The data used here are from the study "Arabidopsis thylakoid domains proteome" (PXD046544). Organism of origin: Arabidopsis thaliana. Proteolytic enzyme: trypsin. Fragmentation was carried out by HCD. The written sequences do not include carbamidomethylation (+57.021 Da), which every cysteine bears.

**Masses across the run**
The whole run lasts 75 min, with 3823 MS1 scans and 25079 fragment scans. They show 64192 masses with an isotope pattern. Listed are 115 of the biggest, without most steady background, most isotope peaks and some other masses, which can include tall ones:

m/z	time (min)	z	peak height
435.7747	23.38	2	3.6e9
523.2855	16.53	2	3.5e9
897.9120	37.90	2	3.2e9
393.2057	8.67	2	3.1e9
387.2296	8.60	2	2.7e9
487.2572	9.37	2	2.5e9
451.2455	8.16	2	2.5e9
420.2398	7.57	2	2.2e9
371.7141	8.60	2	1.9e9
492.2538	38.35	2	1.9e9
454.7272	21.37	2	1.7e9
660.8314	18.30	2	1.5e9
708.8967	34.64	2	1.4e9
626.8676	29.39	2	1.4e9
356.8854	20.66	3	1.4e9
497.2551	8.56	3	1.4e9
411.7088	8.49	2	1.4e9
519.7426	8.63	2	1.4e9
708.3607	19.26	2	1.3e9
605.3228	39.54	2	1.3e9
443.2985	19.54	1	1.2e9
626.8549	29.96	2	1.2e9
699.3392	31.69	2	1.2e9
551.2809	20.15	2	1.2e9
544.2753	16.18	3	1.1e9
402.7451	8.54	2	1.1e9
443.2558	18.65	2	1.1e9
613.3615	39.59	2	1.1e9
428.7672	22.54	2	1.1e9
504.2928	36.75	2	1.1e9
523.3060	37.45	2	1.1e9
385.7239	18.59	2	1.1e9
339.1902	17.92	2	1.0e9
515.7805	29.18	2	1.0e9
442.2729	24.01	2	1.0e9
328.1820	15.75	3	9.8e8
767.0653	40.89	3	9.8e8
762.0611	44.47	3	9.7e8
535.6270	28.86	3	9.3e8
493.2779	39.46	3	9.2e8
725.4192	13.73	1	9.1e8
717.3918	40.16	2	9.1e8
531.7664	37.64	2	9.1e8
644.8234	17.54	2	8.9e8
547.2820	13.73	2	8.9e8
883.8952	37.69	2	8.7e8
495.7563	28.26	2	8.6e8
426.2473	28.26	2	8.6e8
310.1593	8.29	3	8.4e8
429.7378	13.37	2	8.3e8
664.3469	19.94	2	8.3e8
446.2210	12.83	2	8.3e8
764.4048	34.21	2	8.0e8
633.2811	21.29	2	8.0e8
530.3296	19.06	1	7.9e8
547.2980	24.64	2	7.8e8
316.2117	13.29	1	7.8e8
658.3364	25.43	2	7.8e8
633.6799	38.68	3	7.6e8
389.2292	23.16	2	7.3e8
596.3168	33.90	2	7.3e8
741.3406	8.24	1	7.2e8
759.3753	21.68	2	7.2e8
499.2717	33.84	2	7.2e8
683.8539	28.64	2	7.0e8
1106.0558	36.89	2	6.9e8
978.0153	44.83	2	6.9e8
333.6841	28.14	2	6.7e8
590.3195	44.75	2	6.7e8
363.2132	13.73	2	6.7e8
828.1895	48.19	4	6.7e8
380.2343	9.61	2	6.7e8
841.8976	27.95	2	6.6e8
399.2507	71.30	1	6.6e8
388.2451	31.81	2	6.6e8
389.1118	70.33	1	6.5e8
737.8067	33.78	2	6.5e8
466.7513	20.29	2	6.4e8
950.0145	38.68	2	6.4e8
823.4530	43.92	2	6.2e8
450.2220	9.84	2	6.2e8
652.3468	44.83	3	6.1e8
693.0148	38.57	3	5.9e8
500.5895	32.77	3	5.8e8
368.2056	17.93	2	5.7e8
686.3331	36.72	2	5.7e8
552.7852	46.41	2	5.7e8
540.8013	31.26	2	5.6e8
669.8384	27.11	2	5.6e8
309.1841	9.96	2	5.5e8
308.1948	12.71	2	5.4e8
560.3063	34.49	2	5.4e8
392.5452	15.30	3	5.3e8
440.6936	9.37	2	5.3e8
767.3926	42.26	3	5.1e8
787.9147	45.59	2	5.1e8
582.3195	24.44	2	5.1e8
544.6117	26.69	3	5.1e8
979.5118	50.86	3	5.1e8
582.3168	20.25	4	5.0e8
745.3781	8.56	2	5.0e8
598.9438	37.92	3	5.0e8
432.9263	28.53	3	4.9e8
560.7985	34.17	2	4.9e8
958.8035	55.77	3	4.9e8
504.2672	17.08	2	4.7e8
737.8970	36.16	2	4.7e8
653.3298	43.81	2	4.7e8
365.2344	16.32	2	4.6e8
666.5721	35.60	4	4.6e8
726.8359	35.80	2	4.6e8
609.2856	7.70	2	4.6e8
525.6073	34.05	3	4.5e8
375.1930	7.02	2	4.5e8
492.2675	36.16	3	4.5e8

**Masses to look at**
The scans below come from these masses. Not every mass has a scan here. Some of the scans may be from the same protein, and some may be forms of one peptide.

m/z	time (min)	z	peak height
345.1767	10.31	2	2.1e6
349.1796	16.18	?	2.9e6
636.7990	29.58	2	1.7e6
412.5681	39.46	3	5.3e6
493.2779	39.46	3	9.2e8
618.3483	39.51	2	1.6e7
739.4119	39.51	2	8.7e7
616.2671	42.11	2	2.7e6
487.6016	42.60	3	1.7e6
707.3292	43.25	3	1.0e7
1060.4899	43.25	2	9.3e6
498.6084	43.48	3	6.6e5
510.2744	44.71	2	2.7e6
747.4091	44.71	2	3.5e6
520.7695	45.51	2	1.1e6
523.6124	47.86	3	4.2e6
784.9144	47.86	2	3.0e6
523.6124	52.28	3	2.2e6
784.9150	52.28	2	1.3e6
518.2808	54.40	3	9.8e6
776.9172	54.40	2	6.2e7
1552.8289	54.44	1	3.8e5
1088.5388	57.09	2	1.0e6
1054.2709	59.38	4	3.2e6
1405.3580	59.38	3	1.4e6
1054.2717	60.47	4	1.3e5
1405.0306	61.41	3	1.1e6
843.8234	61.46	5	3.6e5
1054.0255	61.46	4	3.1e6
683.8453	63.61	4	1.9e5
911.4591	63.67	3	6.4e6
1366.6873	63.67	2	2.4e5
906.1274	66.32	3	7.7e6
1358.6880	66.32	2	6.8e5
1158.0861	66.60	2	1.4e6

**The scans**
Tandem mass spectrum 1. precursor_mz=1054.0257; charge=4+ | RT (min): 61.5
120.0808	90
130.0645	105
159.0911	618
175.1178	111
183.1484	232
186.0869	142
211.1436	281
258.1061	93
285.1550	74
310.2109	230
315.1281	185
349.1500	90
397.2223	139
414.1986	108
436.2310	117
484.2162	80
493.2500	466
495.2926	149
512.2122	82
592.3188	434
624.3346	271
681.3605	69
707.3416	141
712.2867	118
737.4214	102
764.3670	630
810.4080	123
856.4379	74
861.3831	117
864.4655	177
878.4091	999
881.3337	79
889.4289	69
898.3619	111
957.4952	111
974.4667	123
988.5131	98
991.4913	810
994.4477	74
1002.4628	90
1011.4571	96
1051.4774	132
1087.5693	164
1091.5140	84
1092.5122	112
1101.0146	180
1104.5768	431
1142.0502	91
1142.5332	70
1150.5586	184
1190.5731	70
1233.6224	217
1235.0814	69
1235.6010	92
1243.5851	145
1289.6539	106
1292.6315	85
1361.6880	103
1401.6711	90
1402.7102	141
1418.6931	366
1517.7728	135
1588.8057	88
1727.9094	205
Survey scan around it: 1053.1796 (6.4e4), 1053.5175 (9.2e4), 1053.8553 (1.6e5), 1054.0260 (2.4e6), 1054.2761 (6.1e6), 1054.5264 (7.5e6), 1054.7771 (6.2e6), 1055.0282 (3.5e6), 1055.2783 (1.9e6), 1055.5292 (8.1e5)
Candidate: FSNYEAWLSDPTHIGPSAQVVWPIVGQEILNGDVGGGFR [almost certain]
Protein: Photosystem I P700 chlorophyll a apoprotein A1 (psaA, P56766)
Fragment matches: 175.12: y1 +R, 436.23: y4 +GGF, 493.25: y5 +G, 592.32: y6 +V, 707.34: y7 +D, 764.37: y8 +G, 878.41: y9 +N, 991.49: y10 +L, 1104.58: y11 +I, 1233.62: y12 +E, 1361.69: y13 +Q, 1418.69: y14 +G, 1517.77: y15 +V, 1727.91: y17 +PI, 864.47: y17++, 957.50: y18++ +W, 349.15: b3 +FSN, 512.21: b4 +Y, 712.29: b6 +EA, 898.36: b7 +W, 1011.46: b8 +L, 1051.48: b19++, 1101.01: b20++ +V, 1150.56: b21++ +V, 1243.59: b22++ +W, 861.38: y9-NH3, 974.47: y10-NH3, 1087.57: y11-NH3, 1401.67: y14-NH3, 881.33: b7-NH3, 994.45: b8-NH3, 1092.51: b20-NH3++, 1142.05: b21-NH3++, 1235.08: b22-NH3++, 484.22: a4, 183.15: PI-CO internal, 186.09: GQ internal, 211.14: PI internal, 258.11: QE internal, 285.16: VGQ internal, 310.21: PIV internal, 315.13: GQE internal, 397.22: WPI internal, 414.20: VGQE internal, 495.29: PIVGQ internal, 624.33: PIVGQE internal, 120.08: imm. F, 159.09: imm. W

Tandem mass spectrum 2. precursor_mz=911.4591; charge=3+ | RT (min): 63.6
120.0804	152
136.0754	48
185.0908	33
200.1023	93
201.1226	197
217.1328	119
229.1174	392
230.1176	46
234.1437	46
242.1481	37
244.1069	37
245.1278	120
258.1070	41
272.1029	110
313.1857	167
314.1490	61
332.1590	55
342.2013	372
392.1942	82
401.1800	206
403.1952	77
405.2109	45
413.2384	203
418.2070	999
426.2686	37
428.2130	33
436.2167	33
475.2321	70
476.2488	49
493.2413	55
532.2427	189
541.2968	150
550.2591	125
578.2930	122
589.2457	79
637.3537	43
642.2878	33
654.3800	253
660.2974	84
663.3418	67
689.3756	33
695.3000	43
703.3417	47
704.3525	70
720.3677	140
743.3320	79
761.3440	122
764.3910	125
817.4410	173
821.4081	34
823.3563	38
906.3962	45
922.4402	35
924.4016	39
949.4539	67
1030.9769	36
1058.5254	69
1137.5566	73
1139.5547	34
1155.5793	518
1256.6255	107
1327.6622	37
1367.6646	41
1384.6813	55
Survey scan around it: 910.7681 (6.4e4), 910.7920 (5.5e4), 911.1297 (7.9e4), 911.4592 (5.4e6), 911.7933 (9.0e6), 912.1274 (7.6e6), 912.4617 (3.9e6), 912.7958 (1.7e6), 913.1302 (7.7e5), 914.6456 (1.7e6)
Candidate: DLLAQLYPSFAEGATPFFTLNW(ox)SK [highly likely]
Protein: Photosystem I P700 chlorophyll a apoprotein A1 (psaA, P56766)
Fragment matches: 234.14: y2 +SK, 436.22: y3 +W(ox), 550.26: y4 +N, 663.34: y5 +L, 764.39: y6 +T, 1058.53: y8 +FF, 1155.58: y9 +P, 578.29: y9++, 1256.63: y10 +T, 1327.66: y11 +A, 1384.68: y12 +G, 229.12: b2 +DL, 342.20: b3 +L, 413.24: b4 +A, 541.30: b5 +Q, 654.38: b6 +L, 817.44: b7 +Y, 418.21: y3-H2O, 1367.66: y12-NH3, 949.45: y17-H2O++, 637.35: b6-NH3, 201.12: a2, 185.09: PS internal, 200.10: AQ internal, 217.13: PF-CO internal, 242.15: QL internal, 245.13: PF internal, 258.11: AEG internal, 313.19: LAQ internal, 314.15: PSF-H2O internal, 332.16: PSF internal, 392.19: PFF internal, 403.20: PSFA internal, 405.21: QLY internal, 426.27: LLAQ internal, 476.25: AQLY internal, 493.24: TPFF internal, 720.37: PFFTLN internal, 120.08: imm. F, 136.08: imm. Y

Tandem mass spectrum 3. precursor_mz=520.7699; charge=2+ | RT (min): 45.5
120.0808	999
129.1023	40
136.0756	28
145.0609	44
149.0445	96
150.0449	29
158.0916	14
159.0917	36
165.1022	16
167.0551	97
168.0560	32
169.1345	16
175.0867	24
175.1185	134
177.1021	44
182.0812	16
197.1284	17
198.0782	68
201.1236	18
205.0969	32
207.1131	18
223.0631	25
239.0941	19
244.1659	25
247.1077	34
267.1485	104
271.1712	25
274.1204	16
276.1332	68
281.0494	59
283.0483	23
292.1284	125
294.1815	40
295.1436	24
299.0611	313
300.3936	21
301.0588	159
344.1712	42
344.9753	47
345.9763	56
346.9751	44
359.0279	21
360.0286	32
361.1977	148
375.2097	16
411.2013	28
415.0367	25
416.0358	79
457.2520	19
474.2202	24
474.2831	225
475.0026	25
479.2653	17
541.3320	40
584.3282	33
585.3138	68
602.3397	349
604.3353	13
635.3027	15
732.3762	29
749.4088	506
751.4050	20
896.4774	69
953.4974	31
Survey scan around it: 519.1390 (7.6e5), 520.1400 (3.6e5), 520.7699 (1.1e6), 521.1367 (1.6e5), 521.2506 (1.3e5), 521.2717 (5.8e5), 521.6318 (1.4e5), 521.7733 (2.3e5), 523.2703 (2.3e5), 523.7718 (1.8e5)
Candidate: SGFFQIWR [almost certain]
Protein: Photosystem I P700 chlorophyll a apoprotein A1 (psaA, P56766)
Fragment matches: 175.12: y1 +R, 361.20: y2 +W, 474.28: y3 +I, 602.34: y4 +Q, 749.41: y5 +F, 375.21: y5++, 896.48: y6 +F, 953.50: y7 +G, 145.06: b2 +SG, 292.13: b3 +F, 158.09: y1-NH3, 344.17: y2-NH3, 457.25: y3-NH3, 584.33: y4-H2O, 585.31: y4-NH3, 732.38: y5-NH3, 274.12: b3-H2O, 177.10: GF-CO internal, 205.10: GF internal, 267.15: FF-CO internal, 276.13: FQ internal, 295.14: FF internal, 120.08: imm. F, 159.09: imm. W

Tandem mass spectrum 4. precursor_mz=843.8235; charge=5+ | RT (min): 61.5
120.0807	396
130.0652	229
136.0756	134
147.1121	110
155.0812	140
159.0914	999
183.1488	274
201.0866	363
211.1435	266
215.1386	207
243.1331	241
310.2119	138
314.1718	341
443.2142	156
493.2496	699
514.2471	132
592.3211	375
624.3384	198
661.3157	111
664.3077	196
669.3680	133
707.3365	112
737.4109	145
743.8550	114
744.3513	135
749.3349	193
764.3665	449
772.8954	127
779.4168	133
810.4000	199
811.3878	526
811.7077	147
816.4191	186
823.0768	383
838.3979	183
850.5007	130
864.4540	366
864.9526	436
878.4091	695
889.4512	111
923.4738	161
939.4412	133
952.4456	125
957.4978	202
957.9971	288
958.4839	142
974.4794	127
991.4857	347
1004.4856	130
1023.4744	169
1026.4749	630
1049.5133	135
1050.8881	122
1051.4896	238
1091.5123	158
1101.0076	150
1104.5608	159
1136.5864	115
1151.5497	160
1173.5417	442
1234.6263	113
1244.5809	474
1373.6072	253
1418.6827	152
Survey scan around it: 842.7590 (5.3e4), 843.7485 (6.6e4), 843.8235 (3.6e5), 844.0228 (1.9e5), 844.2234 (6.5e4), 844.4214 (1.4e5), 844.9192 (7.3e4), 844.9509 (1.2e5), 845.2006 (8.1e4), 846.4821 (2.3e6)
Candidate: FSNYEAWLSDPTHIGPSAQVVWPIVGQEILNGDVGGGFR via the M+2 peak [highly likely]
Protein: Photosystem I P700 chlorophyll a apoprotein A1 (psaA, P56766)
Fragment matches: 493.25: y5, 592.32: y6 +V, 707.34: y7 +D, 764.37: y8 +G, 878.41: y9 +N, 991.49: y10 +L, 1104.56: y11 +I, 1418.68: y14 +GQE, 864.45: y17++ +PIV, 957.50: y18++ +W, 1234.63: y35+++, 1051.49: b19++, 1101.01: b20++ +V, 974.48: y10-NH3, 310.21: PIV internal, 120.08: imm. F, 136.08: imm. Y, 159.09: imm. W, 864.95: y17++ isotope, 958.00: y18++ isotope

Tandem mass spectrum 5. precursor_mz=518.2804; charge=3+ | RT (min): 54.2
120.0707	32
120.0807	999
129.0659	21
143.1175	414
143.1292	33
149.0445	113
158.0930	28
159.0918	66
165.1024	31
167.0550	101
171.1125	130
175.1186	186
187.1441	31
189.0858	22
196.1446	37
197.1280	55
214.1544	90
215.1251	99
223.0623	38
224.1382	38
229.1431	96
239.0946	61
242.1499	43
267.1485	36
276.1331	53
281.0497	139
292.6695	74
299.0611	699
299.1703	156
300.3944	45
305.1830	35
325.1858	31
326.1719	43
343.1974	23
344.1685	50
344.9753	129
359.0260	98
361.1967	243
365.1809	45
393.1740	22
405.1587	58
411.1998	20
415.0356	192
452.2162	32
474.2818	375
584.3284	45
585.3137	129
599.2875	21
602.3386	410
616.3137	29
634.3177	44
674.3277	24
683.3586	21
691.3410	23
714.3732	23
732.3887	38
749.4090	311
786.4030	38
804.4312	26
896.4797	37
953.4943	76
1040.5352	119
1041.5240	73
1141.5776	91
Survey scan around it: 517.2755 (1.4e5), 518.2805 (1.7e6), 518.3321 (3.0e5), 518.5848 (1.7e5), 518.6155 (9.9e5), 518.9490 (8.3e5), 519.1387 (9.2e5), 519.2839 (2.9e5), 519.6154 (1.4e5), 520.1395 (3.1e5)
Relative to scan 3, this peptide measures about 512.29 Da heavier. Recurring here: scan 3's y1, y2, y3, y4, y5, y6 and y7. Moved by the same mass: that scan's b3 to 804.43 (b8 here).
Candidate: GIQITSGFFQIWR [almost certain]
Protein: Photosystem I P700 chlorophyll a apoprotein A1 (psaA, P56766)
Fragment matches: 175.12: y1 +R, 361.20: y2 +W, 474.28: y3 +I, 602.34: y4 +Q, 749.41: y5 +F, 896.48: y6 +F, 953.49: y7 +G, 1040.54: y8 +S, 1141.58: y9 +T, 171.11: b2 +GI, 299.17: b3 +Q, 804.43: b8, 158.09: y1-NH3, 344.17: y2-NH3, 584.33: y4-H2O, 585.31: y4-NH3, 732.39: y5-NH3, 683.36: y11-NH3++, 786.40: b8-H2O, 143.12: a2, 189.09: TS internal, 214.15: IQ-CO internal, 242.15: IQ internal, 276.13: FQ internal, 325.19: QIT-H2O internal, 343.20: QIT internal, 393.17: TSGF internal, 120.08: imm. F, 159.09: imm. W

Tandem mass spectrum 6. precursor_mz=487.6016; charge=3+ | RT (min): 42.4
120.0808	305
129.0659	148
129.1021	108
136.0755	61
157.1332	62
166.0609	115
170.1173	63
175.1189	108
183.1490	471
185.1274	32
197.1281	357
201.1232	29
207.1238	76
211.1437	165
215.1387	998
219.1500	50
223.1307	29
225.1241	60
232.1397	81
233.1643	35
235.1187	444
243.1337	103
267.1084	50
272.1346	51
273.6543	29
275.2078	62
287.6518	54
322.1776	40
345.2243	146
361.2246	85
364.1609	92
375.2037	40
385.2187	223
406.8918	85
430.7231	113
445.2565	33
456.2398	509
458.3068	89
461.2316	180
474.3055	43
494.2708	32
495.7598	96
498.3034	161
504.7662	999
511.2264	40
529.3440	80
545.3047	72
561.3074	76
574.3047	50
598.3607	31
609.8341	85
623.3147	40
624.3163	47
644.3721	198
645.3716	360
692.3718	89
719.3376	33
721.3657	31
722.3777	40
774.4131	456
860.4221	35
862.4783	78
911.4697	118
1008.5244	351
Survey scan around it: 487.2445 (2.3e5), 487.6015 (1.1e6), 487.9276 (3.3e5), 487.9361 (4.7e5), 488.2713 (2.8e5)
Candidate: EIPLPHEFILN(-nh3)R [more likely than not]
Protein: Photosystem I P700 chlorophyll a apoprotein A1 (psaA, P56766), if the peptide is right
Fragment matches: 175.12: y1 +R, 272.13: y2 +N(-nh3), 385.22: y3 +L, 498.30: y4 +I, 645.37: y5 +F, 774.41: y6 +E, 911.47: y7 +H, 456.24: y7++, 1008.52: y8 +P, 504.77: y8++, 561.31: y9++ +L, 609.83: y10++ +P, 406.89: y10+++, 243.13: b2 +EI, 495.76: y8-H2O++, 225.12: b2-H2O, 322.18: b3-H2O, 215.14: a2, 183.15: IP-CO internal, 207.12: PH-CO internal, 211.14: IP internal, 235.12: PH internal, 267.11: HE internal, 364.16: PHE internal, 445.26: PLPH internal, 511.23: PHEF internal, 624.32: PHEFI internal, 721.37: PLPHEF internal, 120.08: imm. F

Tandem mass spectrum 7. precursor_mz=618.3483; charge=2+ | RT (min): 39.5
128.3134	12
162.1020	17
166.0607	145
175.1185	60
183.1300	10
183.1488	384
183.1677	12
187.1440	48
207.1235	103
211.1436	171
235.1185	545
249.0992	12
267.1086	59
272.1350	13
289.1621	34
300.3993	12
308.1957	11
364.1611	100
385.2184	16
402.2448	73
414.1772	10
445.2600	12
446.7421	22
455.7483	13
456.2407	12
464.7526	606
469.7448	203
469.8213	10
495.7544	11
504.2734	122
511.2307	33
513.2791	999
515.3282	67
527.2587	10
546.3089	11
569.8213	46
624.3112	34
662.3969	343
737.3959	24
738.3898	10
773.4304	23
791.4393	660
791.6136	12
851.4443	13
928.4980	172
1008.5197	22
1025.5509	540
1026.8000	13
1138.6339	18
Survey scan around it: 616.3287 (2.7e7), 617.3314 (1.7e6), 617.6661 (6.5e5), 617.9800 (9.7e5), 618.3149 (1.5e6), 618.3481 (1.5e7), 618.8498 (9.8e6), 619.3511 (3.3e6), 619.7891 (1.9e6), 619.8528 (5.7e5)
Candidate: PLPHEFILNR [almost certain]
Protein: Photosystem I P700 chlorophyll a apoprotein A1 (psaA, P56766)
Fragment matches: 175.12: y1 +R, 289.16: y2 +N, 402.24: y3 +L, 515.33: y4 +I, 662.40: y5 +F, 791.44: y6 +E, 928.50: y7 +H, 464.75: y7++, 1025.55: y8 +P, 513.28: y8++, 1138.63: y9 +L, 569.82: y9++, 211.14: b2 +PL, 308.20: b3 +P, 272.14: y2-NH3, 385.22: y3-NH3, 773.43: y6-H2O, 455.75: y7-H2O++, 456.24: y7-NH3++, 1008.52: y8-NH3, 504.27: y8-H2O++, 183.15: a2, 207.12: PH-CO internal, 235.12: PH internal, 249.10: HE-H2O internal, 267.11: HE internal, 364.16: PHE internal, 414.18: HEF internal, 511.23: PHEF internal, 527.26: HEFI internal, 624.31: PHEFI internal, 737.40: PHEFIL internal

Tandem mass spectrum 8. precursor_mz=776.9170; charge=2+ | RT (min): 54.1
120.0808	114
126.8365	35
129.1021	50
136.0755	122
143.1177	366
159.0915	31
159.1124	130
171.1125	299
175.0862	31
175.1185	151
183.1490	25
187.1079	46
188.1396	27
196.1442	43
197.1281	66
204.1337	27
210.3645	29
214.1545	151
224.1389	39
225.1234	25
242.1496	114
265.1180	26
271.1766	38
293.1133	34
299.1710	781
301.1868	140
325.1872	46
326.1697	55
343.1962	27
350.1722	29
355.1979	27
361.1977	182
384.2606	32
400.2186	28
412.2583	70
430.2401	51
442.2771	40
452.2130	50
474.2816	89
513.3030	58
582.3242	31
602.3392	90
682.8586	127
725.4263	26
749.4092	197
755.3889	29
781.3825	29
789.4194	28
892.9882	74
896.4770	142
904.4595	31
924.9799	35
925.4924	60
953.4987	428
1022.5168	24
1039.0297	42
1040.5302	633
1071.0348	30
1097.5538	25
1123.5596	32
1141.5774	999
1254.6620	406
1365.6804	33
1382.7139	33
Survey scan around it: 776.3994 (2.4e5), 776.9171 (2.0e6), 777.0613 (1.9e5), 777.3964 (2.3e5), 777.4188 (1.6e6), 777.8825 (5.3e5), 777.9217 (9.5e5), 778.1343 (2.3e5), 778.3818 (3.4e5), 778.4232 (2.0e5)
Same neutral mass as scan 5, at another charge and at about the same time. The peaks in common include that scan's y2, y3, y4, y5, y6, y7, y8 and y9.
Candidate: GIQITSGFFQIWR [almost certain]
Protein: Photosystem I P700 chlorophyll a apoprotein A1 (psaA, P56766)
Fragment matches: 175.12: y1 +R, 361.20: y2 +W, 474.28: y3 +I, 602.34: y4 +Q, 749.41: y5 +F, 896.48: y6 +F, 953.50: y7 +G, 1040.53: y8 +S, 1141.58: y9 +T, 1254.66: y10 +I, 1382.71: y11 +Q, 171.11: b2 +GI, 299.17: b3 +Q, 412.26: b4 +I, 513.30: b5 +T, 1022.52: y8-H2O, 1123.56: y9-H2O, 682.86: y11-H2O++, 582.32: b6-H2O, 143.12: a2, 271.18: a3, 384.26: a4, 214.15: IQ-CO internal, 242.15: IQ internal, 325.19: QIT-H2O internal, 343.20: QIT internal, 120.08: imm. F, 159.09: imm. W

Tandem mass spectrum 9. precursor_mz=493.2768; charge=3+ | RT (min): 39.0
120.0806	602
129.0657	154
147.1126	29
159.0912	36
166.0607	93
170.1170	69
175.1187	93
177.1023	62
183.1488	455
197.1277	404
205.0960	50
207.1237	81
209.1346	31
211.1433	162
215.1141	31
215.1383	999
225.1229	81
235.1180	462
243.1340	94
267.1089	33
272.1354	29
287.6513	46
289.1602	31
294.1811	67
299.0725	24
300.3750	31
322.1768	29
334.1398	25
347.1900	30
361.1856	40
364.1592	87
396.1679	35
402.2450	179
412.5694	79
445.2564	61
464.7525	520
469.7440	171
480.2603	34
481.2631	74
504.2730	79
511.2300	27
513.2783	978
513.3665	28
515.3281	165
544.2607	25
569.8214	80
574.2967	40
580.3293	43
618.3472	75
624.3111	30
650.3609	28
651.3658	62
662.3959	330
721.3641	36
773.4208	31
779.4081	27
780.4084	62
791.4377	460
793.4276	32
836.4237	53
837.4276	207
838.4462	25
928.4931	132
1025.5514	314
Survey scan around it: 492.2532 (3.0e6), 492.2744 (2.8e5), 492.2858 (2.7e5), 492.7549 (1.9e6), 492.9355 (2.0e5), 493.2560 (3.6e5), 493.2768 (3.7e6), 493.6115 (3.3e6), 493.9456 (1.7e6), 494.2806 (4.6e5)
Relative to scan 7, this peptide measures about 242.13 Da heavier. Recurring here: that scan's y4, y5, y6, y7, y7++, y8, y8++ and y9++.
Candidate: EIPLPHEFILNR [almost certain]
Protein: Photosystem I P700 chlorophyll a apoprotein A1 (psaA, P56766)
Fragment matches: 175.12: y1 +R, 289.16: y2 +N, 402.25: y3 +L, 515.33: y4 +I, 662.40: y5 +F, 791.44: y6 +E, 928.49: y7 +H, 464.75: y7++, 1025.55: y8 +P, 513.28: y8++, 569.82: y9++ +L, 618.35: y10++ +P, 412.57: y10+++, 243.13: b2 +EI, 272.14: y2-NH3, 504.27: y8-H2O++, 225.12: b2-H2O, 322.18: b3-H2O, 215.14: a2, 183.15: IP-CO internal, 207.12: PH-CO internal, 211.14: IP internal, 235.12: PH internal, 267.11: HE internal, 364.16: PHE internal, 445.26: PLPH internal, 511.23: PHEF internal, 574.30: PLPHE internal, 624.31: PHEFI internal, 721.36: PLPHEF internal, 120.08: imm. F
Likely also present: FGEAVWFK, charge 2, m/z 492.25; its peaks: 147.11: y1, 205.10: b2, 294.18: y2, 334.14: b3, 480.26: y3, 650.36: y5, 779.41: y6, 836.42: y7

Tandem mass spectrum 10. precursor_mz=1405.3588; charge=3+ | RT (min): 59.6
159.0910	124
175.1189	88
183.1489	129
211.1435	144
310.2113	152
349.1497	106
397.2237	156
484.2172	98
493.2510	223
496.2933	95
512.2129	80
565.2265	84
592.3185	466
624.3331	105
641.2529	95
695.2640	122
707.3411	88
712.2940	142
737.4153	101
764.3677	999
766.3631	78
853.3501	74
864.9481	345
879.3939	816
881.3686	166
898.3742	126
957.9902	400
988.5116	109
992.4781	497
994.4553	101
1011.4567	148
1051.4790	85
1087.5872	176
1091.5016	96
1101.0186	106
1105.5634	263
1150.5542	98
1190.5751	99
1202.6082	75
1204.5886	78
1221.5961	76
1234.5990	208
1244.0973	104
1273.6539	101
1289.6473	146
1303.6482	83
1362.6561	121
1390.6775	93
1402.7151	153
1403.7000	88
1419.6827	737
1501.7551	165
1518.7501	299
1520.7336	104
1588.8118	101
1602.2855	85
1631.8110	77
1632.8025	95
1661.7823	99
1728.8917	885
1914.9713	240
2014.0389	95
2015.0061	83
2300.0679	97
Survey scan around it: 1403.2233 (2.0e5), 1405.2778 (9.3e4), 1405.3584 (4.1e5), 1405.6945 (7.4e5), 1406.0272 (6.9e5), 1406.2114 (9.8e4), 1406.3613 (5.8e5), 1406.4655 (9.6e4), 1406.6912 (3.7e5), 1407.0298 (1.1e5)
Against scan 1, the neutral mass is about 0.98 Da heavier. Shared peaks include that scan's b19++, b20++, b21++, y1, y5, y6, y7 and y8. Moved by the same mass: scan 1's y9 to 879.39, y10 to 992.48, y11 to 1105.56, y12 to 1234.60, y13 to 1362.66.
Candidate: FSNYEAWLSDPTHIGPSAQVVWPIVGQEILN(deam)GDVGGGFR [almost certain]
Protein: Photosystem I P700 chlorophyll a apoprotein A1 (psaA, P56766)
Fragment matches: 175.12: y1 +R, 493.25: y5, 592.32: y6 +V, 707.34: y7 +D, 764.37: y8 +G, 879.39: y9 +N(deam), 992.48: y10 +L, 1105.56: y11 +I, 1234.60: y12 +E, 1362.66: y13 +Q, 1419.68: y14 +G, 1518.75: y15 +V, 1728.89: y17 +PI, 864.95: y17++, 1914.97: y18 +W, 957.99: y18++, 2014.04: y19 +V, 349.15: b3 +FSN, 512.21: b4 +Y, 641.25: b5 +E, 712.29: b6 +A, 898.37: b7 +W, 1011.46: b8 +L, 1051.48: b19++, 1101.02: b20++ +V, 1150.55: b21++ +V, 695.26: b6-NH3, 484.22: a4, 183.15: PI-CO internal, 211.14: PI internal, 310.21: PIV internal, 397.22: WPI internal, 496.29: VWPI internal, 624.33: PIVGQE internal, 159.09: imm. W

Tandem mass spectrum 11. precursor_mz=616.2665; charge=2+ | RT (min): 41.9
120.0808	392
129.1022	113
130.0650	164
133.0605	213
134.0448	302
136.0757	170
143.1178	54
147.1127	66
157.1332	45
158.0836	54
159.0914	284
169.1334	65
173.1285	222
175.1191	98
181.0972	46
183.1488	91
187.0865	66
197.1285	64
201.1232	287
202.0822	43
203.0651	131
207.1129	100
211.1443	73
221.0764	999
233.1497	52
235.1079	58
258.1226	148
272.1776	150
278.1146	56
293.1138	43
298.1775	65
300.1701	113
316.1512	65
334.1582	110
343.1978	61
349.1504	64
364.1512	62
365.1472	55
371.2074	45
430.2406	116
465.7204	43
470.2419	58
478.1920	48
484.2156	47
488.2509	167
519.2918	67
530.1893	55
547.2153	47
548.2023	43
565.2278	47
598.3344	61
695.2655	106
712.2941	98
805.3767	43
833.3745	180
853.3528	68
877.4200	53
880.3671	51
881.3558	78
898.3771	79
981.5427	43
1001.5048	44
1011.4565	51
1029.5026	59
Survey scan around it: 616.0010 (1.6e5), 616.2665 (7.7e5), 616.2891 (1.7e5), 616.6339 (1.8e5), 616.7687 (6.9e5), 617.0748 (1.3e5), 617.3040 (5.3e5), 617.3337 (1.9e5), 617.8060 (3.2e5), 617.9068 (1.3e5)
Against scan 1, this peptide measures about 2981.56 Da lighter. Shared peaks include scan 1's b3, b6, b7 and b8.
Candidate: FSNYEAWLSD [almost certain]
Protein: Photosystem I P700 chlorophyll a apoprotein A1 (psaA, P56766)
Fragment matches: 134.04: y1 +D, 221.08: y2 +S, 334.16: y3 +L, 235.11: b2 +FS, 349.15: b3 +N, 712.29: b6 +YEA, 898.38: b7 +W, 1011.46: b8 +L, 203.07: y2-H2O, 316.15: y3-H2O, 695.27: b6-NH3, 880.37: b7-H2O, 207.11: a2, 173.13: LS-CO internal, 201.12: LS internal, 202.08: SN internal, 258.12: AW internal, 272.18: WL-CO internal, 278.11: NY internal, 293.11: YE internal, 300.17: WL internal, 364.15: YEA internal, 365.15: SNY internal, 371.21: AWL internal, 478.19: NYEA internal, 120.08: imm. F, 136.08: imm. Y, 159.09: imm. W

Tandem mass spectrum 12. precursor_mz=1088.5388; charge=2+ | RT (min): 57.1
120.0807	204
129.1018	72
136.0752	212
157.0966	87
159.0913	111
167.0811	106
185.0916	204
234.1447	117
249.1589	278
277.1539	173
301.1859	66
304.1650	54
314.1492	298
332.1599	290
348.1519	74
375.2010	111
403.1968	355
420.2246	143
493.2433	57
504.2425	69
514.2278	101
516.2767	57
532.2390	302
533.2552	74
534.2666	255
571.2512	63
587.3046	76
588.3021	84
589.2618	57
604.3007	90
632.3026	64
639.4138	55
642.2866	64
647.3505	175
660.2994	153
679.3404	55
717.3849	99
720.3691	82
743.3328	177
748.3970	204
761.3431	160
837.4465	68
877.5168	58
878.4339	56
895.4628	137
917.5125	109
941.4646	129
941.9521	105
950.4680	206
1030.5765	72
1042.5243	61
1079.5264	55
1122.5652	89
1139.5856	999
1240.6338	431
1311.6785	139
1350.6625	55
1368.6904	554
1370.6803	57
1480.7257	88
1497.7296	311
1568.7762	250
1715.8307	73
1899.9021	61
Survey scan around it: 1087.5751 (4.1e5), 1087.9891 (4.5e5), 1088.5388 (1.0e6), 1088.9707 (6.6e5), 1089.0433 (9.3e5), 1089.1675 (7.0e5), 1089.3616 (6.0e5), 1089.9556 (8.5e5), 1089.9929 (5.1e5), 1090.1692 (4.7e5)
Candidate: LYPSFAEGATPFFTLNWSK [almost certain]
Protein: Photosystem I P700 chlorophyll a apoprotein A1 (psaA, P56766)
Fragment matches: 234.14: y2 +SK, 420.22: y3 +W, 534.27: y4 +N, 647.35: y5 +L, 748.40: y6 +T, 895.46: y7 +F, 1042.52: y8 +F, 1139.59: y9 +P, 1240.63: y10 +T, 1311.68: y11 +A, 1368.69: y12 +G, 1497.73: y13 +E, 1568.78: y14 +A, 1715.83: y15 +F, 1899.90: y17 +PS, 950.47: y17++, 277.15: b2 +LY, 679.34: b6, 129.10: y1-H2O, 403.20: y3-NH3, 878.43: y7-NH3, 1122.57: y9-NH3, 1350.66: y12-H2O, 1480.73: y13-NH3, 941.46: y17-H2O++, 941.95: y17-NH3++, 249.16: a2, 1079.53: prec-H2O++, 157.10: PS-CO internal, 167.08: PS-H2O internal, 185.09: PS internal, 314.15: PSF-H2O internal, 332.16: PSF internal, 348.15: YPS internal, 493.24: TPFF internal, 532.24: PSFAE internal, 589.26: PSFAEG internal, 720.37: PFFTLN internal, 120.08: imm. F, 136.08: imm. Y, 159.09: imm. W

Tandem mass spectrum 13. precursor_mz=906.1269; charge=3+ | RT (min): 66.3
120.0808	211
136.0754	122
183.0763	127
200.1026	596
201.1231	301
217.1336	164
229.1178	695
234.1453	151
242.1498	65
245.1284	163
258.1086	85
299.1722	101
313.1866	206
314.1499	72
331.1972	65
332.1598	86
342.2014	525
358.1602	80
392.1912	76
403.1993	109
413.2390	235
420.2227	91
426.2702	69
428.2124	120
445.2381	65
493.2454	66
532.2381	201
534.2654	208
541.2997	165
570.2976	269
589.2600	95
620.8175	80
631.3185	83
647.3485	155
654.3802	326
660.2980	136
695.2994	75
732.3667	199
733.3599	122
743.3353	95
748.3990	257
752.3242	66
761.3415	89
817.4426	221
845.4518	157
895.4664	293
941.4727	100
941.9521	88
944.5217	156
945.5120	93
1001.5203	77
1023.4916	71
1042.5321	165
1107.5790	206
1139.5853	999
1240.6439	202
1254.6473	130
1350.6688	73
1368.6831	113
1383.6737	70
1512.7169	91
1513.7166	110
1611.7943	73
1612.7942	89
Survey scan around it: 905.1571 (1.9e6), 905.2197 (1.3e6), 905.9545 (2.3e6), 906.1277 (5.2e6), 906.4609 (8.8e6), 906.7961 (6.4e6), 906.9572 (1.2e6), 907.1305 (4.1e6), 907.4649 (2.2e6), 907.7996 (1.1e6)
Against scan 2, this peptide measures about 16.00 Da lighter. The peaks in common include that scan's b2, b3, b4, b5, b6, b7 and y2. Moved by the same mass: scan 2's y3 to 420.22, y4 to 534.27, y5 to 647.35, y6 to 748.40, y8 to 1042.53.
Candidate: DLLAQLYPSFAEGATPFFTLNWSK [almost certain]
Protein: Photosystem I P700 chlorophyll a apoprotein A1 (psaA, P56766)
Fragment matches: 234.15: y2 +SK, 420.22: y3 +W, 534.27: y4 +N, 647.35: y5 +L, 748.40: y6 +T, 895.47: y7 +F, 1042.53: y8 +F, 1139.59: y9 +P, 570.30: y9++, 1240.64: y10 +T, 620.82: y10++, 1368.68: y12 +GA, 229.12: b2 +DL, 342.20: b3 +L, 413.24: b4 +A, 541.30: b5 +Q, 654.38: b6 +L, 817.44: b7 +Y, 1001.52: b9 +PS, 403.20: y3-NH3, 1350.67: y12-H2O, 941.95: y17-NH3++, 1023.49: y18-NH3++, 201.12: a2, 200.10: AQ internal, 217.13: PF-CO internal, 242.15: QL internal, 245.13: PF internal, 258.11: AEG internal, 313.19: LAQ internal, 314.15: PSF-H2O internal, 332.16: PSF internal, 426.27: LLAQ internal, 493.25: TPFF internal, 532.24: PSFAE internal, 589.26: PSFAEG internal, 120.08: imm. F, 136.08: imm. Y

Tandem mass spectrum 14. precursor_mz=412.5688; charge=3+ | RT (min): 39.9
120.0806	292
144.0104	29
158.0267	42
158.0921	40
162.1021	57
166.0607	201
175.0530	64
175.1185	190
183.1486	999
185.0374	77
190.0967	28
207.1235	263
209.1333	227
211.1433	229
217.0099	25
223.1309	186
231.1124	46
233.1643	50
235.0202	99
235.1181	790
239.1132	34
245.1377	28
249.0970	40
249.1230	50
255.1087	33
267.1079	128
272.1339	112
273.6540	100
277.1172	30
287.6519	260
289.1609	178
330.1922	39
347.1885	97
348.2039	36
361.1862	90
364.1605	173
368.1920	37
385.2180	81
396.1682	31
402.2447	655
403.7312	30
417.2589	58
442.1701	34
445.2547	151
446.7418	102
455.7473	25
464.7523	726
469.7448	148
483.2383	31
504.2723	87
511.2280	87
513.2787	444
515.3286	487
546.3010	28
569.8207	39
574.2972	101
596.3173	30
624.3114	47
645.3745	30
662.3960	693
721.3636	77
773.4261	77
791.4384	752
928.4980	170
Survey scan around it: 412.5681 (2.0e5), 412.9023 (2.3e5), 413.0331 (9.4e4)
The same neutral mass as scan 7, at another charge and at about the same time. Shared peaks include scan 7's y3, y4, y5, y6, y7, y7++, y8++ and y9++.
Candidate: PLPHEFILNR [almost certain]
Protein: Photosystem I P700 chlorophyll a apoprotein A1 (psaA, P56766)
Fragment matches: 175.12: y1 +R, 289.16: y2 +N, 402.24: y3 +L, 515.33: y4 +I, 662.40: y5 +F, 791.44: y6 +E, 928.50: y7 +H, 464.75: y7++, 513.28: y8++ +P, 569.82: y9++ +L, 211.14: b2 +PL, 445.25: b4 +PH, 223.13: b4++, 574.30: b5 +E, 287.65: b5++, 721.36: b6 +F, 361.19: b6++, 158.09: y1-NH3, 272.13: y2-NH3, 385.22: y3-NH3, 645.37: y5-NH3, 773.43: y6-H2O, 455.75: y7-H2O++, 504.27: y8-H2O++, 183.15: a2, 417.26: a4, 546.30: a5, 207.12: PH-CO internal, 235.12: PH internal, 239.11: HE-CO internal, 249.10: HE-H2O internal, 249.12: EF-CO internal, 267.11: HE internal, 277.12: EF internal, 348.20: LPH internal, 364.16: PHE internal, 511.23: PHEF internal, 624.31: PHEFI internal, 120.08: imm. F

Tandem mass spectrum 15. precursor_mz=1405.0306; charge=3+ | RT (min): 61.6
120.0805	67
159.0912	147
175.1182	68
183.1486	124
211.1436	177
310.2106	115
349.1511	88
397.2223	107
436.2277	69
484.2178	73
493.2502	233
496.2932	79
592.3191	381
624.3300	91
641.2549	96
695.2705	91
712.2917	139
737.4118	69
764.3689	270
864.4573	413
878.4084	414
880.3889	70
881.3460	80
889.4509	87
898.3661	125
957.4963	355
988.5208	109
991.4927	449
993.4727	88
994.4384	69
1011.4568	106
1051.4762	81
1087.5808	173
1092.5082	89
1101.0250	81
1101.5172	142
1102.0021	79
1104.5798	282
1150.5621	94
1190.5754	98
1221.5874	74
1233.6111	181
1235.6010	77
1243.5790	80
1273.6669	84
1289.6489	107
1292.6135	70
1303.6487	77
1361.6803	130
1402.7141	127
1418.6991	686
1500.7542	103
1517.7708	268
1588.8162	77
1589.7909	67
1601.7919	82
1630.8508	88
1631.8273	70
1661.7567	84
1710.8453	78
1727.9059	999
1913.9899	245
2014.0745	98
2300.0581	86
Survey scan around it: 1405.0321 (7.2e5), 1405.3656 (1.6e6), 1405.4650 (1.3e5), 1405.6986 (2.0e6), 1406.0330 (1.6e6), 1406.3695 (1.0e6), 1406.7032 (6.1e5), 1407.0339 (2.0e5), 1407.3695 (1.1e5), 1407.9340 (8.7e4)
Same neutral mass as scan 1, at another charge and at about the same time. Recurring here: that scan's y11, y12, y13, y14, y15, y17, y17++ and y18++.
Candidate: FSNYEAWLSDPTHIGPSAQVVWPIVGQEILNGDVGGGFR [almost certain]
Protein: Photosystem I P700 chlorophyll a apoprotein A1 (psaA, P56766)
Fragment matches: 175.12: y1 +R, 436.23: y4 +GGF, 493.25: y5 +G, 592.32: y6 +V, 764.37: y8 +GD, 878.41: y9 +N, 991.49: y10 +L, 1104.58: y11 +I, 1233.61: y12 +E, 1361.68: y13 +Q, 1418.70: y14 +G, 1517.77: y15 +V, 1630.85: y16 +I, 1727.91: y17 +P, 864.46: y17++, 1913.99: y18 +W, 957.50: y18++, 1601.79: y31++, 349.15: b3 +FSN, 641.25: b5 +YE, 712.29: b6 +A, 898.37: b7 +W, 1011.46: b8 +L, 1661.76: b14, 1051.48: b19++, 1101.03: b20++ +V, 1150.56: b21++ +V, 1243.58: b22++ +W, 1500.75: y15-NH3, 695.27: b6-NH3, 881.35: b7-NH3, 994.44: b8-NH3, 1092.51: b20-NH3++, 183.15: PI-CO internal, 211.14: PI internal, 310.21: PIV internal, 397.22: WPI internal, 496.29: VWPI internal, 624.33: PIVGQE internal, 120.08: imm. F, 159.09: imm. W, 1101.52: b20++ isotope

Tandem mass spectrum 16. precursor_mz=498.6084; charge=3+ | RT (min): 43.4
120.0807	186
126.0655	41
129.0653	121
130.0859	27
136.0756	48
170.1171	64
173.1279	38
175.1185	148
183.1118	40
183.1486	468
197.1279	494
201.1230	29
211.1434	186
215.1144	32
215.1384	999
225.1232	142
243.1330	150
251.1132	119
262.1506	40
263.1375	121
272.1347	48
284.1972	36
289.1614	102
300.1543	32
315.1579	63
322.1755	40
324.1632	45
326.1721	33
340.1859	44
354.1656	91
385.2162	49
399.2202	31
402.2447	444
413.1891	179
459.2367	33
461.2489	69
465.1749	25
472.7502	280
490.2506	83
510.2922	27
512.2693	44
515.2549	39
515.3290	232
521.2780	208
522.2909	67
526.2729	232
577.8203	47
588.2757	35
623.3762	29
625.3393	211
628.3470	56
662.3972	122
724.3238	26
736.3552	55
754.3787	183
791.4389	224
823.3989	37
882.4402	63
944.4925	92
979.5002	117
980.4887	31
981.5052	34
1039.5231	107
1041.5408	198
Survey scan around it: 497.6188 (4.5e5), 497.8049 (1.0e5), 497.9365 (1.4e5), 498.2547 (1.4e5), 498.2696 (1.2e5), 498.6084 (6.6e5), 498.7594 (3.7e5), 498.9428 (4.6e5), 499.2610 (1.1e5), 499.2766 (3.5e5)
Relative to scan 9, this peptide measures about 15.99 Da heavier. Shared peaks include that scan's b2, y1, y2, y3, y4, y5 and y6. Shifted by that mass, divided by the ion's charge: scan 9's y7 to 944.49, y7++ to 472.75, y8 to 1041.54, y8++ to 521.28, y9++ to 577.82.
Candidate: EIPLPH(ox)EFILNR [highly likely]
Protein: Photosystem I P700 chlorophyll a apoprotein A1 (psaA, P56766)
Fragment matches: 175.12: y1 +R, 289.16: y2 +N, 402.24: y3 +L, 515.33: y4 +I, 662.40: y5 +F, 791.44: y6 +E, 944.49: y7 +H(ox), 472.75: y7++, 1041.54: y8 +P, 521.28: y8++, 577.82: y9++ +L, 243.13: b2 +EI, 340.19: b3 +P, 490.25: b8++, 272.13: y2-NH3, 385.22: y3-NH3, 512.27: y8-H2O++, 225.12: b2-H2O, 322.18: b3-H2O, 215.14: a2, 183.15: IP-CO internal, 211.14: IP internal, 251.11: PH(ox) internal, 461.25: PLPH(ox) internal, 120.08: imm. F

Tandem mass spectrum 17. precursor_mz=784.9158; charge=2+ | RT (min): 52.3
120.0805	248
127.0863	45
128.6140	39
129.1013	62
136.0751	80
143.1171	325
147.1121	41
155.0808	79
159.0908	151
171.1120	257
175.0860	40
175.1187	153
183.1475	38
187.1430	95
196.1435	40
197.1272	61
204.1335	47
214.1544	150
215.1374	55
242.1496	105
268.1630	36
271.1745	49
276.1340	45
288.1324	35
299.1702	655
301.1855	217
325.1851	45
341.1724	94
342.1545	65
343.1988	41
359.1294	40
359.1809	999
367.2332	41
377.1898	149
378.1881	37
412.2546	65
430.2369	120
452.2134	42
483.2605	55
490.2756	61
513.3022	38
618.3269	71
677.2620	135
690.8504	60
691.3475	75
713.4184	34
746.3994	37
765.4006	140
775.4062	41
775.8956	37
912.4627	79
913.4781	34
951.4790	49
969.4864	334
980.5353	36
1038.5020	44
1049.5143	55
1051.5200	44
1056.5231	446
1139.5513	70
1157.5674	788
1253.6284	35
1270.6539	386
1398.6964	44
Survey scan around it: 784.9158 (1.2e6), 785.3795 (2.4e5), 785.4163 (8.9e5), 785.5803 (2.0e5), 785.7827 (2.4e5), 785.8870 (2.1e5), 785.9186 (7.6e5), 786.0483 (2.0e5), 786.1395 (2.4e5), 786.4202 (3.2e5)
Against scan 8, this peptide measures about 16.00 Da heavier. Shared peaks include scan 8's b2, b3, b4, b5 and y1. Moved by the same mass: scan 8's y2 to 377.19, y3 to 490.28, y4 to 618.33, y5 to 765.40, y6 to 912.46.
Candidate: GIQITSGFFQIW(ox)R [highly likely]
Protein: Photosystem I P700 chlorophyll a apoprotein A1 (psaA, P56766)
Fragment matches: 175.12: y1 +R, 377.19: y2 +W(ox), 490.28: y3 +I, 618.33: y4 +Q, 765.40: y5 +F, 912.46: y6 +F, 969.49: y7 +G, 1056.52: y8 +S, 1157.57: y9 +T, 1270.65: y10 +I, 1398.70: y11 +Q, 171.11: b2 +GI, 299.17: b3 +Q, 412.25: b4 +I, 513.30: b5 +T, 951.48: b9, 359.18: y2-H2O, 1038.50: y8-H2O, 1139.55: y9-H2O, 1253.63: y10-NH3, 690.85: y11-H2O++, 691.35: y11-NH3++, 143.12: a2, 271.17: a3, 775.90: prec-H2O++, 187.14: IT-CO internal, 197.13: IT-H2O internal, 214.15: IQ-CO internal, 215.14: IT internal, 242.15: IQ internal, 276.13: FQ internal, 325.19: QIT-H2O internal, 343.20: QIT internal, 120.08: imm. F, 159.09: imm. W

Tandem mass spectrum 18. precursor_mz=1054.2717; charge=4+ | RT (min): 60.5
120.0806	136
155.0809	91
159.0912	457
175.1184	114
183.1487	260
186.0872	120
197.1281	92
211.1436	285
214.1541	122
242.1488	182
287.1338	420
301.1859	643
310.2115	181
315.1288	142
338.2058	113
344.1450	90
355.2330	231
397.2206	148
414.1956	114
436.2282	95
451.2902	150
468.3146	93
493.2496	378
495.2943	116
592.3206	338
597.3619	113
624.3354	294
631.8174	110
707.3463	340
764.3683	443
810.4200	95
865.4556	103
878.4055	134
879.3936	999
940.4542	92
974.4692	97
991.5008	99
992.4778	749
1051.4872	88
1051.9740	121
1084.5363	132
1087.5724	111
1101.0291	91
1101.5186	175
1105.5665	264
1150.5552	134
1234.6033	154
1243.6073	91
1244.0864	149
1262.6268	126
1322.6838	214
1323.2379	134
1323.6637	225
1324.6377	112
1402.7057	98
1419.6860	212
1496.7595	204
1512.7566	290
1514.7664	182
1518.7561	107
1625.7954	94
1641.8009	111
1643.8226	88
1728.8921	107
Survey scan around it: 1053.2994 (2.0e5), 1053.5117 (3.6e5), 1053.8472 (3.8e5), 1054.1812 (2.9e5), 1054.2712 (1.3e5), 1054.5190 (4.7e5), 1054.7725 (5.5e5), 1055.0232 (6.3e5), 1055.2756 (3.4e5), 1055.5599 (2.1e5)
The same neutral mass as scan 10, at another charge. Recurring here: scan 10's y8, y9, y10, y11, y12, y14, y15 and y17.
Candidate: FSNYEAWLSDPTHIGPSAQVVWPIVGQEILN(deam)GDVGGGFR [highly likely]
Protein: Photosystem I P700 chlorophyll a apoprotein A1 (psaA, P56766)
Fragment matches: 175.12: y1 +R, 436.23: y4 +GGF, 493.25: y5 +G, 592.32: y6 +V, 707.35: y7 +D, 764.37: y8 +G, 879.39: y9 +N(deam), 992.48: y10 +L, 1105.57: y11 +I, 1234.60: y12 +E, 1419.69: y14 +GQ, 1518.76: y15 +V, 1728.89: y17 +PI, 1051.49: b19++, 1101.03: b20++ +V, 1150.56: b21++ +V, 1243.61: b22++ +W, 974.47: y10-H2O, 155.08: GP internal, 183.15: PI-CO internal, 186.09: GQ internal, 211.14: PI internal, 287.13: SAQ internal, 310.21: PIV internal, 315.13: GQE internal, 397.22: WPI internal, 414.20: VGQE internal, 495.29: PIVGQ internal, 624.34: PIVGQE internal, 120.08: imm. F, 159.09: imm. W

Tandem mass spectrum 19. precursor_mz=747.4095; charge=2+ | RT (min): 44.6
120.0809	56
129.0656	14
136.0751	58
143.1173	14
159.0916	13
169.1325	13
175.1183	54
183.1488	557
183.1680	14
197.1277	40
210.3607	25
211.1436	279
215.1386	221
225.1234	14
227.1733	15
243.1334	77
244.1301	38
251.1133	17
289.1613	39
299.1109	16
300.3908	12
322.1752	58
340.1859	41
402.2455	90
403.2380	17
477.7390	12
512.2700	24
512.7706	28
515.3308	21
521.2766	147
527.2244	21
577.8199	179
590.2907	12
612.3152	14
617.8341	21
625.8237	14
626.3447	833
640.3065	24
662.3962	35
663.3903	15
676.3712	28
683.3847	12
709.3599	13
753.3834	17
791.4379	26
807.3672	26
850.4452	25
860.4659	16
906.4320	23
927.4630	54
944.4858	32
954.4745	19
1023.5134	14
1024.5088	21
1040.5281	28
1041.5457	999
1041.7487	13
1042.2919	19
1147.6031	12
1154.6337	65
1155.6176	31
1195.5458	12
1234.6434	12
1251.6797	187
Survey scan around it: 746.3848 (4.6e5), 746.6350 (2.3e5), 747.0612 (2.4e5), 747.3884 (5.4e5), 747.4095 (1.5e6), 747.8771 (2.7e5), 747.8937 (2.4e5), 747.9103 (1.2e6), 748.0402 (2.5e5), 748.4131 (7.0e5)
The same neutral mass as scan 16, in a different charge state. Recurring here: that scan's y3, y4, y5, y6, y7, y8, y8++ and y9++.
Candidate: EIPLPH(ox)EFILNR [more likely than not]
Protein: Photosystem I P700 chlorophyll a apoprotein A1 (psaA, P56766), if the peptide is right
Fragment matches: 175.12: y1 +R, 289.16: y2 +N, 402.25: y3 +L, 515.33: y4 +I, 662.40: y5 +F, 791.44: y6 +E, 944.49: y7 +H(ox), 1041.55: y8 +P, 521.28: y8++, 1154.63: y9 +L, 577.82: y9++, 1251.68: y10 +P, 626.34: y10++, 243.13: b2 +EI, 340.19: b3 +P, 927.46: y7-NH3, 512.27: y8-H2O++, 617.83: y10-NH3++, 225.12: b2-H2O, 322.18: b3-H2O, 215.14: a2, 183.15: IP-CO internal, 211.14: IP internal, 227.17: IL internal, 251.11: PH(ox) internal, 527.22: PH(ox)EF internal, 590.29: PLPH(ox)E internal, 640.31: PH(ox)EFI internal, 120.08: imm. F, 512.77: y8-H2O++ isotope

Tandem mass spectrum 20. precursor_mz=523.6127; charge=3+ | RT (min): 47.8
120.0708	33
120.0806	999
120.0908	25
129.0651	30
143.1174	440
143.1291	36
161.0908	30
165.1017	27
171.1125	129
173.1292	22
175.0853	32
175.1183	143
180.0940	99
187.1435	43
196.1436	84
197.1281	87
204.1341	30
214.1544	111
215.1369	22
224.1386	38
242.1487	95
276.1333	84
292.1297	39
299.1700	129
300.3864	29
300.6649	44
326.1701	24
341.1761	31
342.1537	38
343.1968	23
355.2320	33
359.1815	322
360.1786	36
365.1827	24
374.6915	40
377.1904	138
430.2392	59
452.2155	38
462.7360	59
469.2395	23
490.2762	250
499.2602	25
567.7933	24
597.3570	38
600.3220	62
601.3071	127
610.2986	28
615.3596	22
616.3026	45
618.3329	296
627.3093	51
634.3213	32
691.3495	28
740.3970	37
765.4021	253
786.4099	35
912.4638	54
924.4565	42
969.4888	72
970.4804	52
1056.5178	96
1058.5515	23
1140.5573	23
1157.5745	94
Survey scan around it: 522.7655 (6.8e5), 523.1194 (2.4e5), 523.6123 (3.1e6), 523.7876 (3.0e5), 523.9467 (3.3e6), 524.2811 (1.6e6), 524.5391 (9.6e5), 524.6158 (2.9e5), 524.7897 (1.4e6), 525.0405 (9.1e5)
The same neutral mass as scan 17, in a different charge state, but 4 min earlier. Recurring here: that scan's y2, y3, y4, y5, y6, y7, y8 and y9.
Candidate: GIQITSGFFQIW(ox)R [highly likely]
Protein: Photosystem I P700 chlorophyll a apoprotein A1 (psaA, P56766)
Fragment matches: 175.12: y1 +R, 377.19: y2 +W(ox), 490.28: y3 +I, 618.33: y4 +Q, 765.40: y5 +F, 912.46: y6 +F, 969.49: y7 +G, 1056.52: y8 +S, 1157.57: y9 +T, 171.11: b2 +GI, 299.17: b3 +Q, 359.18: y2-H2O, 600.32: y4-H2O, 601.31: y4-NH3, 374.69: y5-NH3++, 1140.56: y9-NH3, 627.31: y10-NH3++, 691.35: y11-NH3++, 786.41: b8-H2O, 143.12: a2, 187.14: IT-CO internal, 197.13: IT-H2O internal, 214.15: IQ-CO internal, 215.14: IT internal, 242.15: IQ internal, 276.13: FQ internal, 292.13: SGF internal, 343.20: QIT internal, 355.23: IQI internal, 120.08: imm. F

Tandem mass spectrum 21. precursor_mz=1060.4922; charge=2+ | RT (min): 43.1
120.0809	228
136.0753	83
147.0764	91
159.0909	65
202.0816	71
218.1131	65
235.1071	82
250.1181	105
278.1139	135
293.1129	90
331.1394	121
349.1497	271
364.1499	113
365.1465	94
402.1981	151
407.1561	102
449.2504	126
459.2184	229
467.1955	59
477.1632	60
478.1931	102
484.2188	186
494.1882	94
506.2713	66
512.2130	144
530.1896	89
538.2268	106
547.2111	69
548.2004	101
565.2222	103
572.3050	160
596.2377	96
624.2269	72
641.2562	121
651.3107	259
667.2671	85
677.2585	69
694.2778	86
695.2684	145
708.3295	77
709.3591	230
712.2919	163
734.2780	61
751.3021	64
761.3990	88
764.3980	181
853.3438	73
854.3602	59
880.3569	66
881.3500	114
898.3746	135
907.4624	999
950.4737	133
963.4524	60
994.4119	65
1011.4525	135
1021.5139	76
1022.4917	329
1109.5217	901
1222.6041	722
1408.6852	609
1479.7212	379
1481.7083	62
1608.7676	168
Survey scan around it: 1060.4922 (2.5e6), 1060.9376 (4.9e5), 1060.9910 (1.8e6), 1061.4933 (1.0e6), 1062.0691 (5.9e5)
Compared with scan 11, the neutral mass is about 888.45 Da heavier. Shared peaks include that scan's b2, b3, b6, b7 and b8. Moved by the same mass: that scan's y1 to 1022.49 (y10 here), y2 to 1109.52 (y11 here), y3 to 1222.60 (y12 here).
Candidate: FSNYEAWLSDPTHIGPSAQ [almost certain]
Protein: Photosystem I P700 chlorophyll a apoprotein A1 (psaA, P56766)
Fragment matches: 147.08: y1 +Q, 218.11: y2 +A, 402.20: y4 +PS, 459.22: y5 +G, 572.31: y6 +I, 709.36: y7 +H, 907.46: y9 +PT, 1022.49: y10 +D, 1109.52: y11 +S, 1222.60: y12 +L, 1408.69: y13 +W, 1479.72: y14 +A, 1608.77: y15 +E, 235.11: b2 +FS, 349.15: b3 +N, 512.21: b4 +Y, 641.26: b5 +E, 712.29: b6 +A, 898.37: b7 +W, 1011.45: b8 +L, 331.14: b3-H2O, 624.23: b5-NH3, 694.28: b6-H2O, 695.27: b6-NH3, 880.36: b7-H2O, 881.35: b7-NH3, 484.22: a4, 202.08: SN internal, 250.12: NY-CO internal, 278.11: NY internal, 293.11: YE internal, 364.15: YEA internal, 365.15: SNY internal, 407.16: NYE internal, 449.25: PTHI internal, 478.19: NYEA internal, 494.19: SNYE internal, 506.27: PTHIG internal, 120.08: imm. F, 136.08: imm. Y, 159.09: imm. W

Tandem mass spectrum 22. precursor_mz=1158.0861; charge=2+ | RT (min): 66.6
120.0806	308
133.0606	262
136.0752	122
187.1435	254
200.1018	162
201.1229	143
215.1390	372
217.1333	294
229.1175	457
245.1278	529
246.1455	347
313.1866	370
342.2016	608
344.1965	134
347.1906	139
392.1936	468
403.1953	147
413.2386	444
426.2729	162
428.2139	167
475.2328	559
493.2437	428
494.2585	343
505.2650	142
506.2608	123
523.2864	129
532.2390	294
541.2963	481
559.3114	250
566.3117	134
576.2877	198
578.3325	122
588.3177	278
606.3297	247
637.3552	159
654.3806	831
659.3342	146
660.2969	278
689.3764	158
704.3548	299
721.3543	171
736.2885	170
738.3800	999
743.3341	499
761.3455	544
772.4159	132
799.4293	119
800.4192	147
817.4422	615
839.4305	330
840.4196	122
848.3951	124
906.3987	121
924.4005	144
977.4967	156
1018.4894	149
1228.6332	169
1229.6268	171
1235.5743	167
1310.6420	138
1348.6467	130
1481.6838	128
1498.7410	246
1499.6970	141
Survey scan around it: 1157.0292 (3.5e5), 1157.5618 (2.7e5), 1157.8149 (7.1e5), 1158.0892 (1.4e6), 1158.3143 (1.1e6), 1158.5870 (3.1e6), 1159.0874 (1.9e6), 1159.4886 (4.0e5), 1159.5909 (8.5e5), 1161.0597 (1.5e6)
Against scan 13, the neutral mass is about 401.20 Da lighter. Recurring here: that scan's b2, b3, b4, b5, b6 and b7. Moved by the same mass: scan 13's y4 to 133.06 (y1 here), y5 to 246.15 (y2 here), y6 to 347.19 (y3 here), y7 to 494.26 (y4 here), y9 to 738.38 (y6 here).
Candidate: DLLAQLYPSFAEGATPFFTLN [almost certain]
Protein: Photosystem I P700 chlorophyll a apoprotein A1 (psaA, P56766)
Fragment matches: 133.06: y1 +N, 246.15: y2 +L, 347.19: y3 +T, 494.26: y4 +F, 738.38: y6 +PF, 839.43: y7 +T, 229.12: b2 +DL, 342.20: b3 +L, 413.24: b4 +A, 541.30: b5 +Q, 654.38: b6 +L, 817.44: b7 +Y, 721.35: y6-NH3, 1481.68: y14-NH3, 523.29: b5-H2O, 637.36: b6-NH3, 799.43: b7-H2O, 800.42: b7-NH3, 201.12: a2, 187.14: TL-CO internal, 200.10: AQ internal, 215.14: TL internal, 217.13: PF-CO internal, 245.13: PF internal, 313.19: LAQ internal, 392.19: PFF internal, 403.20: PSFA internal, 426.27: LLAQ internal, 493.24: TPFF internal, 532.24: PSFAE internal, 606.33: PFFTL internal, 120.08: imm. F, 136.08: imm. Y

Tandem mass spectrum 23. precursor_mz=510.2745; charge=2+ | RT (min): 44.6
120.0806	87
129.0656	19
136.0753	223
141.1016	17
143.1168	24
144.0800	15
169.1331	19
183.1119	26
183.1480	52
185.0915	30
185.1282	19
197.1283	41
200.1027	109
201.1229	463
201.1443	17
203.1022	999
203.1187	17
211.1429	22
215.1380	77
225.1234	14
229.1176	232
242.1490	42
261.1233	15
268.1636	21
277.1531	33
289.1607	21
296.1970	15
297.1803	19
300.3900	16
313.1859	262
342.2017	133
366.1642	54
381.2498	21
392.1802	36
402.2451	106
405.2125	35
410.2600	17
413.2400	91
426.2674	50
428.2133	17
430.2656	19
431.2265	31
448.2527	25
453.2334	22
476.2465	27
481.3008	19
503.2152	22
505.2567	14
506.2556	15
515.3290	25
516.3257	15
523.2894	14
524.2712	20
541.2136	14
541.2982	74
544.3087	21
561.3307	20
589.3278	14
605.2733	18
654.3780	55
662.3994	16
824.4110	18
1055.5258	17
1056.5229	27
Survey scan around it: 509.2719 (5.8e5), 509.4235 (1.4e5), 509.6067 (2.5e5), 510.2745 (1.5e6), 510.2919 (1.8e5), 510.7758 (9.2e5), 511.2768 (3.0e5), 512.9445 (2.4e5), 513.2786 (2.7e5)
Compared with scan 22, the neutral mass is about 1295.62 Da lighter. Recurring here: scan 22's b2, b3, b4, b5 and b6.
Candidate: DLLAQLYPS [almost certain]
Protein: Photosystem I P700 chlorophyll a apoprotein A1 (psaA, P56766)
Fragment matches: 203.10: y2 +PS, 366.16: y3 +Y, 229.12: b2 +DL, 342.20: b3 +L, 413.24: b4 +A, 541.30: b5 +Q, 654.38: b6 +L, 185.09: y2-H2O, 523.29: b5-H2O, 524.27: b5-NH3, 201.12: a2, 185.13: LA internal, 200.10: AQ internal, 242.15: QL internal, 261.12: YP internal, 277.15: LY internal, 313.19: LAQ internal, 405.21: QLY internal, 426.27: LLAQ internal, 476.25: AQLY internal, 136.08: imm. Y

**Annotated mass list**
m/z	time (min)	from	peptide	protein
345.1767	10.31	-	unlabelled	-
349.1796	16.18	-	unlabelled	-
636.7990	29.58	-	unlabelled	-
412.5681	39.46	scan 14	PLPHEFILNR	psaA
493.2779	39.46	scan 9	EIPLPHEFILNR	psaA
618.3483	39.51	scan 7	PLPHEFILNR	psaA
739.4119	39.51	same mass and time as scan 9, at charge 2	EIPLPHEFILNR	psaA
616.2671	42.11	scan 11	FSNYEAWLSD	psaA
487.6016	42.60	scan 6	EIPLPHEFILN(-nh3)R (uncertain)	psaA, if the peptide is right
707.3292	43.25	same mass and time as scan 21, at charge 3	FSNYEAWLSDPTHIGPSAQ	psaA
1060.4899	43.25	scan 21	FSNYEAWLSDPTHIGPSAQ	psaA
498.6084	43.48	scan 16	EIPLPH(ox)EFILNR	psaA
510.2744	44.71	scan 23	DLLAQLYPS	psaA
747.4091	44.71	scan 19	EIPLPH(ox)EFILNR (uncertain)	psaA, if the peptide is right
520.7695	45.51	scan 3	SGFFQIWR	psaA
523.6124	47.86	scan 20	GIQITSGFFQIW(ox)R	psaA
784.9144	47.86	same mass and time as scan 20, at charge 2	GIQITSGFFQIW(ox)R	psaA
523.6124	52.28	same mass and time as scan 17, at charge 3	GIQITSGFFQIW(ox)R	psaA
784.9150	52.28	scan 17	GIQITSGFFQIW(ox)R	psaA
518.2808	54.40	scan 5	GIQITSGFFQIWR	psaA
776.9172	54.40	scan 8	GIQITSGFFQIWR	psaA
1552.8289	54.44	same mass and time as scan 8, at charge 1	GIQITSGFFQIWR	psaA
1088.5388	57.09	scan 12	LYPSFAEGATPFFTLNWSK	psaA
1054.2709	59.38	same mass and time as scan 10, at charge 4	FSNYEAWLSDPTHIGPSAQVVWPIVGQEILN(deam)GDVGGGFR	psaA
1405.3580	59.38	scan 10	FSNYEAWLSDPTHIGPSAQVVWPIVGQEILN(deam)GDVGGGFR	psaA
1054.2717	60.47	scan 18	FSNYEAWLSDPTHIGPSAQVVWPIVGQEILN(deam)GDVGGGFR	psaA
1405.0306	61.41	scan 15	FSNYEAWLSDPTHIGPSAQVVWPIVGQEILNGDVGGGFR	psaA
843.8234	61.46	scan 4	FSNYEAWLSDPTHIGPSAQVVWPIVGQEILNGDVGGGFR via the M+2 peak	psaA
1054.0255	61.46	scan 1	FSNYEAWLSDPTHIGPSAQVVWPIVGQEILNGDVGGGFR	psaA
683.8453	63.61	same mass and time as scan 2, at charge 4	DLLAQLYPSFAEGATPFFTLNW(ox)SK	psaA
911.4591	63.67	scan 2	DLLAQLYPSFAEGATPFFTLNW(ox)SK	psaA
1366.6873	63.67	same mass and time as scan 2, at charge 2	DLLAQLYPSFAEGATPFFTLNW(ox)SK	psaA
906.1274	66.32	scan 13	DLLAQLYPSFAEGATPFFTLNWSK	psaA
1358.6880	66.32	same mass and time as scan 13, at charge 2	DLLAQLYPSFAEGATPFFTLNWSK	psaA
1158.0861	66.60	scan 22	DLLAQLYPSFAEGATPFFTLN	psaA

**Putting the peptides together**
- Scans 1, 2, 3, 4, 5, 7, 8, 9, 10, 11, 12, 13, 14, 15, 16, 17, 18, 20, 21, 22 and 23: 11 peptides of Photosystem I P700 chlorophyll a apoprotein A1 (psaA, P56766). These scans cover residues 95-146 and 233-268 of its 750 residues. Scans 6 and 19 may belong here too.